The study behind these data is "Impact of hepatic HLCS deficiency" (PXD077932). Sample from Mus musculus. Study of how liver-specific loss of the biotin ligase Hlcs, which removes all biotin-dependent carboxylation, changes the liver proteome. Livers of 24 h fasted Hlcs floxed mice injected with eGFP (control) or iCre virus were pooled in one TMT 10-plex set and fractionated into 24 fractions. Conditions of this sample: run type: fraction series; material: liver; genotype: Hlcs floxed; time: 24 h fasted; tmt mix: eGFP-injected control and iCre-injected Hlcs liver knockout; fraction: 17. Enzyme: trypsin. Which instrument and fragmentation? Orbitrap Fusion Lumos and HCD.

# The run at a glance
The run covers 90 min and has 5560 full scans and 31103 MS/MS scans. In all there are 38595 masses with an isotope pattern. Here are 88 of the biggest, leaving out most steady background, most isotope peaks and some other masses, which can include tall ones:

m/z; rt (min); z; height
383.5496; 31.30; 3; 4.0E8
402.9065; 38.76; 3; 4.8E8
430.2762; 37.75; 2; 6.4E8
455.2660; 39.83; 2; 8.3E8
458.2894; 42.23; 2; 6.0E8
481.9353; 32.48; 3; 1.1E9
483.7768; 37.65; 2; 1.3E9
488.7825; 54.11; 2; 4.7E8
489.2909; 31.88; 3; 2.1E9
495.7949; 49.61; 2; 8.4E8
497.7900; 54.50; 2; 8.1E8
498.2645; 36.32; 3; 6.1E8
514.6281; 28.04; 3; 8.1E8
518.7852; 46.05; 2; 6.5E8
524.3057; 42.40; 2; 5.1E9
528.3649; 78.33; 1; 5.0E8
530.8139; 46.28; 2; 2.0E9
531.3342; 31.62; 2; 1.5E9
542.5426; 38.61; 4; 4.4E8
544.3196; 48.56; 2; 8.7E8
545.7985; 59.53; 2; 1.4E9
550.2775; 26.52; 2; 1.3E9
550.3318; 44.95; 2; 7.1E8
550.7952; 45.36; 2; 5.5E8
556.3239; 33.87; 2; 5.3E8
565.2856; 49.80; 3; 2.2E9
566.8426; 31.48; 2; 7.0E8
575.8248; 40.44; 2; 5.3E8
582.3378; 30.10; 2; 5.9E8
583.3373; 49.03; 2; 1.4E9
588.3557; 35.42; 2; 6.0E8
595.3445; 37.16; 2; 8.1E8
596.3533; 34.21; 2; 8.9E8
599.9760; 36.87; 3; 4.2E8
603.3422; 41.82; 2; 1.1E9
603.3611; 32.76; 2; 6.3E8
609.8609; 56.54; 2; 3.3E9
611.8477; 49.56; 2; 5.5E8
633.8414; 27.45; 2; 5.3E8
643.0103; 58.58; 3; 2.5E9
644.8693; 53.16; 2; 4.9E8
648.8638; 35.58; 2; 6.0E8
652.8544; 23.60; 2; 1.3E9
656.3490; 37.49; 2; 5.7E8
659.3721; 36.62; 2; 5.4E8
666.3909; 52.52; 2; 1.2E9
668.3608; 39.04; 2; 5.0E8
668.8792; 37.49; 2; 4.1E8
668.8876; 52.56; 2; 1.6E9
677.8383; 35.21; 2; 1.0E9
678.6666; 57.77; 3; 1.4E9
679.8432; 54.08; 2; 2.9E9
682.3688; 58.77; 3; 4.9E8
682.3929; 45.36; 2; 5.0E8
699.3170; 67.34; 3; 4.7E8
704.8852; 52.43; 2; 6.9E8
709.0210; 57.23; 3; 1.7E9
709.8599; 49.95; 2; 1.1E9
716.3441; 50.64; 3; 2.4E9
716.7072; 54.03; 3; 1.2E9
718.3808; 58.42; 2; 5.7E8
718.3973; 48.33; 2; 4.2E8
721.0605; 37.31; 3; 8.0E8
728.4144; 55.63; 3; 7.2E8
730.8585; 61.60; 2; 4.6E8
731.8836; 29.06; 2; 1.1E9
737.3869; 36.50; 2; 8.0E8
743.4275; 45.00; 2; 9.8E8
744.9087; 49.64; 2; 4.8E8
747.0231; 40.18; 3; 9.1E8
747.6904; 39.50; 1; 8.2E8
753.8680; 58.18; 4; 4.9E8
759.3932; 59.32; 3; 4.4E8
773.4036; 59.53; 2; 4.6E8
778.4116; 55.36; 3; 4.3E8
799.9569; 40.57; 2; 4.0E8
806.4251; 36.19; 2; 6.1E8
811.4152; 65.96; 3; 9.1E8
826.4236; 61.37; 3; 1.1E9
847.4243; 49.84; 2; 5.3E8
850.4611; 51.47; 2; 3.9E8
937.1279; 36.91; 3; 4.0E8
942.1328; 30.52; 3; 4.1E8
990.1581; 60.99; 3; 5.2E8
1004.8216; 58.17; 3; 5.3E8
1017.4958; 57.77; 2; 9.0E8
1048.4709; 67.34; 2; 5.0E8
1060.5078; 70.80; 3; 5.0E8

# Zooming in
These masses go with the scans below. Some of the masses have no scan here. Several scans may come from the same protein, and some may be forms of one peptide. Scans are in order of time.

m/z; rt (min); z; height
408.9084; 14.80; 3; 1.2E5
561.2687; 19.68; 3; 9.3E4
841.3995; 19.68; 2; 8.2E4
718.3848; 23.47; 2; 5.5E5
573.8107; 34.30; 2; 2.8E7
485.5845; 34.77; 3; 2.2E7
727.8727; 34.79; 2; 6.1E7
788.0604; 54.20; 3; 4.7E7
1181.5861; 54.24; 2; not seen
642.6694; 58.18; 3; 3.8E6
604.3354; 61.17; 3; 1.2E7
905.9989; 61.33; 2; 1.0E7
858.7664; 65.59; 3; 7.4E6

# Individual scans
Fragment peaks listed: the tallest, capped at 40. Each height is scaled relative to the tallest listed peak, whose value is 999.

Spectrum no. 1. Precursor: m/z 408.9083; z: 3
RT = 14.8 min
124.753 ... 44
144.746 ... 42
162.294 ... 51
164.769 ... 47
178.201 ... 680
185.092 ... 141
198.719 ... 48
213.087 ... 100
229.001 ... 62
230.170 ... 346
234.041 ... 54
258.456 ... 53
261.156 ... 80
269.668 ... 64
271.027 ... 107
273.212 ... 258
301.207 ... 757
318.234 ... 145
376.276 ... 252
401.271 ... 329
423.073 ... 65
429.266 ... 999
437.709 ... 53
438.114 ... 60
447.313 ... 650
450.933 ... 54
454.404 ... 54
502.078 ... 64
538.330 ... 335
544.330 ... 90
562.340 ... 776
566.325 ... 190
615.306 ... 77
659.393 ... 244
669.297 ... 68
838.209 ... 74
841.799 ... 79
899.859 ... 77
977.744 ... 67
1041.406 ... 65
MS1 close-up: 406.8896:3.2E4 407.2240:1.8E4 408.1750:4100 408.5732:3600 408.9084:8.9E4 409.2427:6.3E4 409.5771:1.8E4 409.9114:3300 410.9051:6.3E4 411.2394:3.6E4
Top candidate: (tmt)-AQHPDAK(tmt)
Match confidence: confident
Identified fragments:
124.753 ... 44 [?]
144.746 ... 42 [?]
162.294 ... 51 [?]
164.769 ... 47 [?]
178.201 ... 680 [?]
185.092 ... 141 [internal-PD-CO]
198.719 ... 48 [?]
213.087 ... 100 [internal-PD]
229.001 ... 62 [?]
230.170 ... 346 [tag ion]
234.041 ... 54 [?]
258.456 ... 53 [?]
261.156 ... 80 [?]
269.668 ... 64 [?]
271.027 ... 107 [?]
273.212 ... 258 [a1]
301.207 ... 757 [b1]
318.234 ... 145 [?]
376.276 ... 252 [y1]
401.271 ... 329 [a2]
423.073 ... 65 [?]
429.266 ... 999 [b2]
437.709 ... 53 [?]
438.114 ... 60 [?]
447.313 ... 650 [y2]
450.933 ... 54 [?]
454.404 ... 54 [?]
502.078 ... 64 [?]
538.330 ... 335 [a3]
544.330 ... 90 [y3-H2O]
562.340 ... 776 [y3]
566.325 ... 190 [b3]
615.306 ... 77 [?]
659.393 ... 244 [y4]
669.297 ... 68 [?]
838.209 ... 74 [?]
841.799 ... 79 [?]
899.859 ... 77 [?]
977.744 ... 67 [?]
1041.406 ... 65 [?]

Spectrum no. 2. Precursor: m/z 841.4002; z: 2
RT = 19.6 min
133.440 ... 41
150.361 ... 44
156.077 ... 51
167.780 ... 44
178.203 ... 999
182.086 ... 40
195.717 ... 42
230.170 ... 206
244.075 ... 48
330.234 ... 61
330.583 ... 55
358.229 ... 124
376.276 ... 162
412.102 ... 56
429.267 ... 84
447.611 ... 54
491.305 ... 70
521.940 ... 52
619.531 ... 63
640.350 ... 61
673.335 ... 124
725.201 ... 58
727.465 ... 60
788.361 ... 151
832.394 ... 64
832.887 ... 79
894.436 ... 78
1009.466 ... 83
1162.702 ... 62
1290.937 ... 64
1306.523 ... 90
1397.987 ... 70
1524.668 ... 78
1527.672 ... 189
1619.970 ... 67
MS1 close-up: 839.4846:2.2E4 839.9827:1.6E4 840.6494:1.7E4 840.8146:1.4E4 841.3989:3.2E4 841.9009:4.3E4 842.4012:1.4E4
Top candidate: (tmt)-QAEN(deam)DSSNDDK(tmt)
Match confidence: confident
Identified fragments:
133.440 ... 41 [?]
150.361 ... 44 [?]
156.077 ... 51 [?]
167.780 ... 44 [?]
178.203 ... 999 [?]
182.086 ... 40 [?]
195.717 ... 42 [?]
230.170 ... 206 [tag ion]
244.075 ... 48 [?]
330.234 ... 61 [a1]
330.583 ... 55 [?]
358.229 ... 124 [b1]
376.276 ... 162 [y1]
412.102 ... 56 [?]
429.267 ... 84 [b2]
447.611 ... 54 [?]
491.305 ... 70 [y2]
521.940 ... 52 [?]
619.531 ... 63 [?]
640.350 ... 61 [?]
673.335 ... 124 [b4]
725.201 ... 58 [?]
727.465 ... 60 [?]
788.361 ... 151 [b5]
832.394 ... 64 [precursor-H2O²⁺]
832.887 ... 79 [precursor-NH3²⁺]
894.436 ... 78 [y6]
1009.466 ... 83 [y7]
1162.702 ... 62 [?]
1290.937 ... 64 [?]
1306.523 ... 90 [b10]
1397.987 ... 70 [?]
1524.668 ... 78 [?]
1527.672 ... 189 [?]
1619.970 ... 67 [?]

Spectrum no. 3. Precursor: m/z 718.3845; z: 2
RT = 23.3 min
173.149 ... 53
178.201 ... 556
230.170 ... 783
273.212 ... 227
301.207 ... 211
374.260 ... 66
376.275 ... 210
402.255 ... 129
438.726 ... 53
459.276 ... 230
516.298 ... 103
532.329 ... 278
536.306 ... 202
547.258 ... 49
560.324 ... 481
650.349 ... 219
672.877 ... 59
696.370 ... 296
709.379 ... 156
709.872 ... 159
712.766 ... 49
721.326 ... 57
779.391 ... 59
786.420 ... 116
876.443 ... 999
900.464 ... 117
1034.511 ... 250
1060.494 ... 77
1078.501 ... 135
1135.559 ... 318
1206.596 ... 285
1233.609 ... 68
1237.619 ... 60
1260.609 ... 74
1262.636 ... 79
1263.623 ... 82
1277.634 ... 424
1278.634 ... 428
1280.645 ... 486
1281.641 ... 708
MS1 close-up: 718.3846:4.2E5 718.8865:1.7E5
Top candidate: (tmt)-ATGTPENC(cam)K(tmt)
Match confidence: confident
Identified fragments:
173.149 ... 53 [?]
178.201 ... 556 [?]
230.170 ... 783 [tag ion]
273.212 ... 227 [a1]
301.207 ... 211 [b1]
374.260 ... 66 [a2]
376.275 ... 210 [y1]
402.255 ... 129 [b2]
438.726 ... 53 [y5²⁺]
459.276 ... 230 [b3]
516.298 ... 103 [?]
532.329 ... 278 [a4]
536.306 ... 202 [y2]
547.258 ... 49 [?]
560.324 ... 481 [b4]
650.349 ... 219 [y3]
672.877 ... 59 [?]
696.370 ... 296 [?]
709.379 ... 156 [precursor-H2O²⁺]
709.872 ... 159 [precursor-NH3²⁺]
712.766 ... 49 [?]
721.326 ... 57 [?]
779.391 ... 59 [y4]
786.420 ... 116 [b6]
876.443 ... 999 [y5]
900.464 ... 117 [b7]
1034.511 ... 250 [y7]
1060.494 ... 77 [b8]
1078.501 ... 135 [?]
1135.559 ... 318 [y8]
1206.596 ... 285 [?]
1233.609 ... 68 [?]
1237.619 ... 60 [?]
1260.609 ... 74 [?]
1262.636 ... 79 [?]
1263.623 ... 82 [?]
1277.634 ... 424 [?]
1278.634 ... 428 [?]
1280.645 ... 486 [?]
1281.641 ... 708 [?]

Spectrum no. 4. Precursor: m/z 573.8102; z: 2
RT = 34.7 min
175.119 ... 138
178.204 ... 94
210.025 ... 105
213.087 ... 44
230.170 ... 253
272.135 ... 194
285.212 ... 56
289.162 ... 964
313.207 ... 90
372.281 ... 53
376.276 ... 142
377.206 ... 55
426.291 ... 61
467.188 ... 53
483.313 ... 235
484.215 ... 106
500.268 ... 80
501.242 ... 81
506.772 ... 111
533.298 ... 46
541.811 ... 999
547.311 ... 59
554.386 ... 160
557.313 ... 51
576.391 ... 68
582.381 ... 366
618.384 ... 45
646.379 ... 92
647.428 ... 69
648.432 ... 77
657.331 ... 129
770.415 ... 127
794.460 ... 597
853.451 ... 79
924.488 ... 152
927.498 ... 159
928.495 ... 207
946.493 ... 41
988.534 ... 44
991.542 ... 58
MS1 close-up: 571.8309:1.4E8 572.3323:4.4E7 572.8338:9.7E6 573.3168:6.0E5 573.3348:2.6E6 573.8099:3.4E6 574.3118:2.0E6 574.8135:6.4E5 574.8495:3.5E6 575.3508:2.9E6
Top candidate: (tmt)-M(ox)LGVPDNR
Match confidence: confident
Identified fragments:
175.119 ... 138 [y1]
178.204 ... 94 [?]
210.025 ... 105 [?]
213.087 ... 44 [?]
230.170 ... 253 [tag ion]
272.135 ... 194 [y2-NH3]
285.212 ... 56 [?]
289.162 ... 964 [y2]
313.207 ... 90 [?]
372.281 ... 53 [?]
376.276 ... 142 [?]
377.206 ... 55 [b1]
426.291 ... 61 [b2-CH4SO]
467.188 ... 53 [?]
483.313 ... 235 [b3-CH4SO]
484.215 ... 106 [y4-NH3]
500.268 ... 80 [?]
501.242 ... 81 [y4]
506.772 ... 111 [?]
533.298 ... 46 [?]
541.811 ... 999 [precursor-CH4SO²⁺]
547.311 ... 59 [b3]
554.386 ... 160 [?]
557.313 ... 51 [?]
576.391 ... 68 [?]
582.381 ... 366 [b4-CH4SO]
618.384 ... 45 [a4]
646.379 ... 92 [b4]
647.428 ... 69 [?]
648.432 ... 77 [?]
657.331 ... 129 [y6]
770.415 ... 127 [y7]
794.460 ... 597 [b6-CH4SO]
853.451 ... 79 [?]
924.488 ... 152 [?]
927.498 ... 159 [?]
928.495 ... 207 [?]
946.493 ... 41 [?]
988.534 ... 44 [?]
991.542 ... 58 [?]

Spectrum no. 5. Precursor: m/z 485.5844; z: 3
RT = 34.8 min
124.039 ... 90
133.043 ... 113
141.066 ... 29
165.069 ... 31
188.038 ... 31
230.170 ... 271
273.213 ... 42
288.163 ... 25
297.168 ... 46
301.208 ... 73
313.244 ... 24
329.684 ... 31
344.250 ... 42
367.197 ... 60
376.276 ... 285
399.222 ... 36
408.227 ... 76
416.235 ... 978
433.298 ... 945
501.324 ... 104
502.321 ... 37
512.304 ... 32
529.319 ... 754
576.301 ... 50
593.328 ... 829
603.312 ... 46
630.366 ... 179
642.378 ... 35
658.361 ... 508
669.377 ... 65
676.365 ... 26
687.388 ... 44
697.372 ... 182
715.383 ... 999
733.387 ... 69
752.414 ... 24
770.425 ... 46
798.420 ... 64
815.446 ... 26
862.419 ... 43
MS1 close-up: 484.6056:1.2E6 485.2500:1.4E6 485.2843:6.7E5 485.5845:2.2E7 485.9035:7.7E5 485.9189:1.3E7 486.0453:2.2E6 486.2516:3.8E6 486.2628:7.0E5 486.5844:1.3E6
Top candidate: (tmt)-ADLEGM(ox)C(cam)GK(tmt)
Match confidence: confident
Identified fragments:
124.039 ... 90 [?]
133.043 ... 113 [C(cam) immonium]
141.066 ... 29 [?]
165.069 ... 31 [?]
188.038 ... 31 [?]
230.170 ... 271 [tag ion]
273.213 ... 42 [a1]
288.163 ... 25 [?]
297.168 ... 46 [y3²⁺]
301.208 ... 73 [b1]
313.244 ... 24 [?]
329.684 ... 31 [?]
344.250 ... 42 [?]
367.197 ... 60 [?]
376.276 ... 285 [y1]
399.222 ... 36 [?]
408.227 ... 76 [?]
416.235 ... 978 [b2]
433.298 ... 945 [y2]
501.324 ... 104 [a3]
502.321 ... 37 [?]
512.304 ... 32 [?]
529.319 ... 754 [b3]
576.301 ... 50 [y3-NH3]
593.328 ... 829 [y3]
603.312 ... 46 [?]
630.366 ... 179 [a4]
642.378 ... 35 [?]
658.361 ... 508 [b4]
669.377 ... 65 [?]
676.365 ... 26 [y4-CH4SO]
687.388 ... 44 [a5]
697.372 ... 182 [b5-H2O]
715.383 ... 999 [b5]
733.387 ... 69 [y5-CH4SO]
752.414 ... 24 [?]
770.425 ... 46 [?]
798.420 ... 64 [b6-CH4SO]
815.446 ... 26 [?]
862.419 ... 43 [b6]

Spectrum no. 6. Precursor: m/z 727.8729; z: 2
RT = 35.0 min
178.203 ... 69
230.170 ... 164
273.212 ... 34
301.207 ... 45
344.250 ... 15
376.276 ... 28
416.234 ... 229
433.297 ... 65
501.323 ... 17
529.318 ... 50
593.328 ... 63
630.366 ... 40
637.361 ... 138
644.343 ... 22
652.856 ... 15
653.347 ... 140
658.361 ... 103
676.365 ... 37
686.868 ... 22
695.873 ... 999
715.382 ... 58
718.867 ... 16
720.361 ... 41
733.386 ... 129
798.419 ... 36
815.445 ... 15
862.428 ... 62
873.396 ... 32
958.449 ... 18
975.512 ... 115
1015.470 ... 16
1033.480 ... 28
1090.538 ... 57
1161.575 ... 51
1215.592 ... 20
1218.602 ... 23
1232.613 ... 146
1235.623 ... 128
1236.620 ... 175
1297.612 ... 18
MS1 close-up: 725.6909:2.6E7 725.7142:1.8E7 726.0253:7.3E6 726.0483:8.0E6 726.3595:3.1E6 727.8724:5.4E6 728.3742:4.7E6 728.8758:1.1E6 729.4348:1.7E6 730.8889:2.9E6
The same neutral mass as scan 5, in a different charge state and at about the same time. Shared peaks include scan 5's b1, b2, b3, b4, b5, y1, y2 and y3.
Top candidate: (tmt)-ADLEGM(ox)C(cam)GK(tmt)
Match confidence: confident
Identified fragments:
178.203 ... 69 [?]
230.170 ... 164 [tag ion]
273.212 ... 34 [a1]
301.207 ... 45 [b1]
344.250 ... 15 [?]
376.276 ... 28 [y1]
416.234 ... 229 [b2]
433.297 ... 65 [y2]
501.323 ... 17 [a3]
529.318 ... 50 [b3]
593.328 ... 63 [y3]
630.366 ... 40 [a4]
637.361 ... 138 [?]
644.343 ... 22 [?]
652.856 ... 15 [?]
653.347 ... 140 [?]
658.361 ... 103 [b4]
676.365 ... 37 [y4-CH4SO]
686.868 ... 22 [?]
695.873 ... 999 [precursor-CH4SO²⁺]
715.382 ... 58 [b5]
718.867 ... 16 [precursor-H2O²⁺]
720.361 ... 41 [?]
733.386 ... 129 [y5-CH4SO]
798.419 ... 36 [b6-CH4SO]
815.445 ... 15 [?]
862.428 ... 62 [y6-CH4SO]
873.396 ... 32 [?]
958.449 ... 18 [b7-CH4SO]
975.512 ... 115 [y7-CH4SO]
1015.470 ... 16 [b8-CH4SO]
1033.480 ... 28 [?]
1090.538 ... 57 [y8-CH4SO]
1161.575 ... 51 [?]
1215.592 ... 20 [?]
1218.602 ... 23 [?]
1232.613 ... 146 [?]
1235.623 ... 128 [?]
1236.620 ... 175 [?]
1297.612 ... 18 [?]

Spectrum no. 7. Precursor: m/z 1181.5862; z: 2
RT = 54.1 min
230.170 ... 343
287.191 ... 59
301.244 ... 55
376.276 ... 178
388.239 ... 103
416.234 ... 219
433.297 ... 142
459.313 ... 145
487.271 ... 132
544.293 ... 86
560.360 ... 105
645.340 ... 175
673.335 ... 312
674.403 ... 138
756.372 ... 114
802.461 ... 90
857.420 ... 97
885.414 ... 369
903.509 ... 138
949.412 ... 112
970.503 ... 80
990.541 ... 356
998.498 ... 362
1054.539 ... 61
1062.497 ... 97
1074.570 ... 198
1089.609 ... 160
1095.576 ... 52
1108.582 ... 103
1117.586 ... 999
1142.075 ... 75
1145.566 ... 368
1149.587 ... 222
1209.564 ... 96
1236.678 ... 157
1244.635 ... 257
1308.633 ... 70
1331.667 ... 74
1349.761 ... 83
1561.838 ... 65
Top candidate: (tmt)-GEAGEM(ox)ELFVSTQNTM(ox)K(tmt)
Match confidence: confident
Identified fragments:
230.170 ... 343 [tag ion]
287.191 ... 59 [b1]
301.244 ... 55 [?]
376.276 ... 178 [y1]
388.239 ... 103 [a2]
416.234 ... 219 [b2]
433.297 ... 142 [?]
459.313 ... 145 [y2-CH4SO]
487.271 ... 132 [b3]
544.293 ... 86 [b4]
560.360 ... 105 [y3-CH4SO]
645.340 ... 175 [a5]
673.335 ... 312 [b5]
674.403 ... 138 [y4-CH4SO]
756.372 ... 114 [b6-CH4SO]
802.461 ... 90 [y5-CH4SO]
857.420 ... 97 [?]
885.414 ... 369 [b7-CH4SO]
903.509 ... 138 [y6-CH4SO]
949.412 ... 112 [b7]
970.503 ... 80 [?]
990.541 ... 356 [y7-CH4SO]
998.498 ... 362 [b8-CH4SO]
1054.539 ... 61 [y7]
1062.497 ... 97 [b8]
1074.570 ... 198 [?]
1089.609 ... 160 [y8-CH4SO]
1095.576 ... 52 [?]
1108.582 ... 103 [?]
1117.586 ... 999 [?]
1142.075 ... 75 [?]
1145.566 ... 368 [b9-CH4SO]
1149.587 ... 222 [precursor-CH4SO²⁺]
1209.564 ... 96 [b9]
1236.678 ... 157 [y9-CH4SO]
1244.635 ... 257 [b10-CH4SO]
1308.633 ... 70 [b10]
1331.667 ... 74 [b11-CH4SO]
1349.761 ... 83 [y10-CH4SO]
1561.838 ... 65 [?]

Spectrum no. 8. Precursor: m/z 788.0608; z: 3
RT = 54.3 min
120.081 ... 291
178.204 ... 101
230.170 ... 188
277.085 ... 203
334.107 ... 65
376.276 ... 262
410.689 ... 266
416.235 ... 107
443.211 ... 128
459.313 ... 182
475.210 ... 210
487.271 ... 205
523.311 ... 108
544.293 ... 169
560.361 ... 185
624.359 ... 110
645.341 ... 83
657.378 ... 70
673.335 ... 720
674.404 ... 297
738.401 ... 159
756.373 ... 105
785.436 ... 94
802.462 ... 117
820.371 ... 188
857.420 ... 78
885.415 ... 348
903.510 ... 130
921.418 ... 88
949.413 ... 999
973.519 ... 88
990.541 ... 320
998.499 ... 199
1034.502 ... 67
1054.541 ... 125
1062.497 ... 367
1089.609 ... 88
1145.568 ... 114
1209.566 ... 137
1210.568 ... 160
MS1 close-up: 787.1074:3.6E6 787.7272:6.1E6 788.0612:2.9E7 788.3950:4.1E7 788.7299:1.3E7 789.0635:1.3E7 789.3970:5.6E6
Same neutral mass as scan 7, at another charge and at about the same time. Recurring here: that scan's b3, b4, b5, b7, b8, b9, y1 and y7.
Top candidate: (tmt)-GEAGEM(ox)ELFVSTQNTM(ox)K(tmt)
Match confidence: confident
Identified fragments:
120.081 ... 291 [F immonium]
178.204 ... 101 [?]
230.170 ... 188 [tag ion]
277.085 ... 203 [internal-EM(ox)]
334.107 ... 65 [internal-GEM(ox)]
376.276 ... 262 [y1]
410.689 ... 266 [?]
416.235 ... 107 [b2]
443.211 ... 128 [?]
459.313 ... 182 [y2-CH4SO]
475.210 ... 210 [?]
487.271 ... 205 [b3]
523.311 ... 108 [y2]
544.293 ... 169 [b4]
560.361 ... 185 [y3-CH4SO]
624.359 ... 110 [y3]
645.341 ... 83 [a5]
657.378 ... 70 [?]
673.335 ... 720 [b5]
674.404 ... 297 [y4-CH4SO]
738.401 ... 159 [y4]
756.373 ... 105 [b6-CH4SO]
785.436 ... 94 [?]
802.462 ... 117 [y5-CH4SO]
820.371 ... 188 [b6]
857.420 ... 78 [?]
885.415 ... 348 [b7-CH4SO]
903.510 ... 130 [y6-CH4SO]
921.418 ... 88 [a7]
949.413 ... 999 [b7]
973.519 ... 88 [?]
990.541 ... 320 [y7-CH4SO]
998.499 ... 199 [b8-CH4SO]
1034.502 ... 67 [a8]
1054.541 ... 125 [y7]
1062.497 ... 367 [b8]
1089.609 ... 88 [y8-CH4SO]
1145.568 ... 114 [b9-CH4SO]
1209.566 ... 137 [b9]
1210.568 ... 160 [b9 13C]

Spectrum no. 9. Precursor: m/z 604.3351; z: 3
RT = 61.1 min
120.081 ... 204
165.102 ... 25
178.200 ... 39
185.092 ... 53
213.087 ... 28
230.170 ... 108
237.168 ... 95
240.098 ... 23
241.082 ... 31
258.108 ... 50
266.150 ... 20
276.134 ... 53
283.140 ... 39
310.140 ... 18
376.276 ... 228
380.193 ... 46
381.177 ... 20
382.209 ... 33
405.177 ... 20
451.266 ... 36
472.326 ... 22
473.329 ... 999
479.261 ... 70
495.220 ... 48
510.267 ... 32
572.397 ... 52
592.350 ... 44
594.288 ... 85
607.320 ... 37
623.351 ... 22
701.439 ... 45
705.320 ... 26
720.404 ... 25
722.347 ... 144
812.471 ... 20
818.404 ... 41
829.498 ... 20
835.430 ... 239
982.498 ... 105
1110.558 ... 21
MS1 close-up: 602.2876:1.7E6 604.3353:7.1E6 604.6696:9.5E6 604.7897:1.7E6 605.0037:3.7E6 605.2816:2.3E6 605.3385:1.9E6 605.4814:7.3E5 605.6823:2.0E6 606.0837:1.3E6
Top candidate: DPPANVQLFQEVPK(tmt)
Match confidence: confident
Identified fragments:
120.081 ... 204 [F immonium]
165.102 ... 25 [?]
178.200 ... 39 [?]
185.092 ... 53 [a2]
213.087 ... 28 [b2]
230.170 ... 108 [tag ion]
237.168 ... 95 [y2²⁺]
240.098 ... 23 [internal-QE-H2O]
241.082 ... 31 [?]
258.108 ... 50 [internal-QE]
266.150 ... 20 [internal-PPA]
276.134 ... 53 [internal-FQ]
283.140 ... 39 [internal-PAN]
310.140 ... 18 [b3]
376.276 ... 228 [y1]
380.193 ... 46 [internal-PPAN]
381.177 ... 20 [b4]
382.209 ... 33 [internal-PANV]
405.177 ... 20 [internal-FQE]
451.266 ... 36 [?]
472.326 ... 22 [?]
473.329 ... 999 [y2]
479.261 ... 70 [internal-PPANV]
495.220 ... 48 [b5]
510.267 ... 32 [internal-PANVQ]
572.397 ... 52 [y3]
592.350 ... 44 [?]
594.288 ... 85 [b6]
607.320 ... 37 [internal-PPANVQ]
623.351 ... 22 [internal-PANVQL]
701.439 ... 45 [y4]
705.320 ... 26 [b7-NH3]
720.404 ... 25 [?]
722.347 ... 144 [b7]
812.471 ... 20 [y5-NH3]
818.404 ... 41 [b8-NH3]
829.498 ... 20 [y5]
835.430 ... 239 [b8]
982.498 ... 105 [b9]
1110.558 ... 21 [b10]

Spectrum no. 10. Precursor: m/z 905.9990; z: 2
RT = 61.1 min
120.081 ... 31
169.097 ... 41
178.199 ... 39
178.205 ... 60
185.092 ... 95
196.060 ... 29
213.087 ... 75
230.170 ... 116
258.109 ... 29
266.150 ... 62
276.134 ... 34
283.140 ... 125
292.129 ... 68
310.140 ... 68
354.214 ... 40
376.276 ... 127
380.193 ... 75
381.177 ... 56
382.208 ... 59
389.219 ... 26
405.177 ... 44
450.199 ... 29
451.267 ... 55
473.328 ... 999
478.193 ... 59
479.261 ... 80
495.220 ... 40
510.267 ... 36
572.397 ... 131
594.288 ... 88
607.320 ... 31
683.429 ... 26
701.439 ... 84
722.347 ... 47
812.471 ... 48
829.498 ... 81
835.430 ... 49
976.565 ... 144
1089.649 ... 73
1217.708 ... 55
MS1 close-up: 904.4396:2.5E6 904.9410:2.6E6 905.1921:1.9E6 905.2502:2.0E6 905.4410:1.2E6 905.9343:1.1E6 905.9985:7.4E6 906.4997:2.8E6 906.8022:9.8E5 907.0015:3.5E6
The same neutral mass as scan 9, in a different charge state and at about the same time. Recurring here: scan 9's b6, b7, b8, y1, y2, y3, y4 and y5.
Top candidate: DPPANVQLFQEVPK(tmt)
Match confidence: confident
Identified fragments:
120.081 ... 31 [F immonium]
169.097 ... 41 [internal-PA]
178.199 ... 39 [?]
178.205 ... 60 [?]
185.092 ... 95 [a2]
196.060 ... 29 [?]
213.087 ... 75 [b2]
230.170 ... 116 [tag ion]
258.109 ... 29 [internal-QE]
266.150 ... 62 [internal-PPA]
276.134 ... 34 [internal-FQ]
283.140 ... 125 [internal-PAN]
292.129 ... 68 [b3-H2O]
310.140 ... 68 [b3]
354.214 ... 40 [?]
376.276 ... 127 [y1]
380.193 ... 75 [internal-PPAN]
381.177 ... 56 [b4]
382.208 ... 59 [internal-PANV]
389.219 ... 26 [internal-QLF]
405.177 ... 44 [internal-FQE]
450.199 ... 29 [?]
451.267 ... 55 [?]
473.328 ... 999 [y2]
478.193 ... 59 [b5-NH3]
479.261 ... 80 [internal-PPANV]
495.220 ... 40 [b5]
510.267 ... 36 [internal-PANVQ]
572.397 ... 131 [y3]
594.288 ... 88 [b6]
607.320 ... 31 [internal-PPANVQ]
683.429 ... 26 [y4-H2O]
701.439 ... 84 [y4]
722.347 ... 47 [b7]
812.471 ... 48 [y5-NH3]
829.498 ... 81 [y5]
835.430 ... 49 [b8]
976.565 ... 144 [y6]
1089.649 ... 73 [y7]
1217.708 ... 55 [y8]

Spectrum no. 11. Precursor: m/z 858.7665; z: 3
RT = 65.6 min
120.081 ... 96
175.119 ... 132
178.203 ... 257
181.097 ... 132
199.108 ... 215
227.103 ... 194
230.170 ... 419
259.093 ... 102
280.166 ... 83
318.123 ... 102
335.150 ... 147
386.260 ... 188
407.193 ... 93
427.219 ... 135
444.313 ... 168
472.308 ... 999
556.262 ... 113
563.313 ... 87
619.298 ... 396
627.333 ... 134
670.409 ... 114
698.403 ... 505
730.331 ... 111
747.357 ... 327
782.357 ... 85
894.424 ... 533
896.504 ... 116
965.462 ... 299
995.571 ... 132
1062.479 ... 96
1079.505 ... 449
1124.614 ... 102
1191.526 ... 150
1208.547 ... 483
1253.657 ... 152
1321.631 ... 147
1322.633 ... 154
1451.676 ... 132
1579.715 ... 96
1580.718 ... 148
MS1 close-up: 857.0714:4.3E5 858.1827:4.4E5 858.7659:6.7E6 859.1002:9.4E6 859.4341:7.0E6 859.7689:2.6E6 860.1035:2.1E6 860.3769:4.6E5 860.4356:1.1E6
Top candidate: NK(tmt)PEPTVEEIENAFQGNLC(cam)R
Match confidence: confident
Identified fragments:
120.081 ... 96 [F immonium]
175.119 ... 132 [y1]
178.203 ... 257 [?]
181.097 ... 132 [internal-PT-H2O]
199.108 ... 215 [internal-PT]
227.103 ... 194 [internal-PE]
230.170 ... 419 [tag ion]
259.093 ... 102 [internal-EE]
280.166 ... 83 [?]
318.123 ... 102 [y2-NH3]
335.150 ... 147 [y2]
386.260 ... 188 [?]
407.193 ... 93 [?]
427.219 ... 135 [internal-EPTV]
444.313 ... 168 [a2]
472.308 ... 999 [b2]
556.262 ... 113 [internal-PTVEE]
563.313 ... 87 [?]
619.298 ... 396 [y5]
627.333 ... 134 [b9²⁺]
670.409 ... 114 [a4]
698.403 ... 505 [b4]
730.331 ... 111 [y6-NH3]
747.357 ... 327 [y6]
782.357 ... 85 [?]
894.424 ... 533 [y7]
896.504 ... 116 [b6]
965.462 ... 299 [y8]
995.571 ... 132 [b7]
1062.479 ... 96 [y9-NH3]
1079.505 ... 449 [y9]
1124.614 ... 102 [b8]
1191.526 ... 150 [y10-NH3]
1208.547 ... 483 [y10]
1253.657 ... 152 [b9]
1321.631 ... 147 [y11]
1322.633 ... 154 [y11 13C]
1451.676 ... 132 [?]
1579.715 ... 96 [y13]
1580.718 ... 148 [y13 13C]

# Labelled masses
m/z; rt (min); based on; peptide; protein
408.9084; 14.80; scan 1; (tmt)-AQHPDAK(tmt); Xdh
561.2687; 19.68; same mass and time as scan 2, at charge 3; (tmt)-QAEN(deam)DSSNDDK(tmt); Srrt
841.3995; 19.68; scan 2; (tmt)-QAEN(deam)DSSNDDK(tmt); Srrt
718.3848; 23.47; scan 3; (tmt)-ATGTPENC(cam)K(tmt); Xdh
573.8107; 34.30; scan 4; (tmt)-M(ox)LGVPDNR; Xdh
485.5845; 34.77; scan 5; (tmt)-ADLEGM(ox)C(cam)GK(tmt); Xdh
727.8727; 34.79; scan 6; (tmt)-ADLEGM(ox)C(cam)GK(tmt); Xdh
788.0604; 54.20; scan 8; (tmt)-GEAGEM(ox)ELFVSTQNTM(ox)K(tmt); Xdh
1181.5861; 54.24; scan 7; (tmt)-GEAGEM(ox)ELFVSTQNTM(ox)K(tmt); Xdh
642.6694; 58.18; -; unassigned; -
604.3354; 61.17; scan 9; DPPANVQLFQEVPK(tmt); Xdh
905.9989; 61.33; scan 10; DPPANVQLFQEVPK(tmt); Xdh
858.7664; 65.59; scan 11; NK(tmt)PEPTVEEIENAFQGNLC(cam)R; Xdh

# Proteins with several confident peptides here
- Scans 1, 3, 4, 5, 6, 7, 8, 9, 10 and 11: 7 peptides of Xanthine dehydrogenase/oxidase (Xdh, Q00519). These scans cover residues 132-151, 252-258, 532-540, 555-568, 758-774, 782-789 and 1321-1329 of its 1335 residues.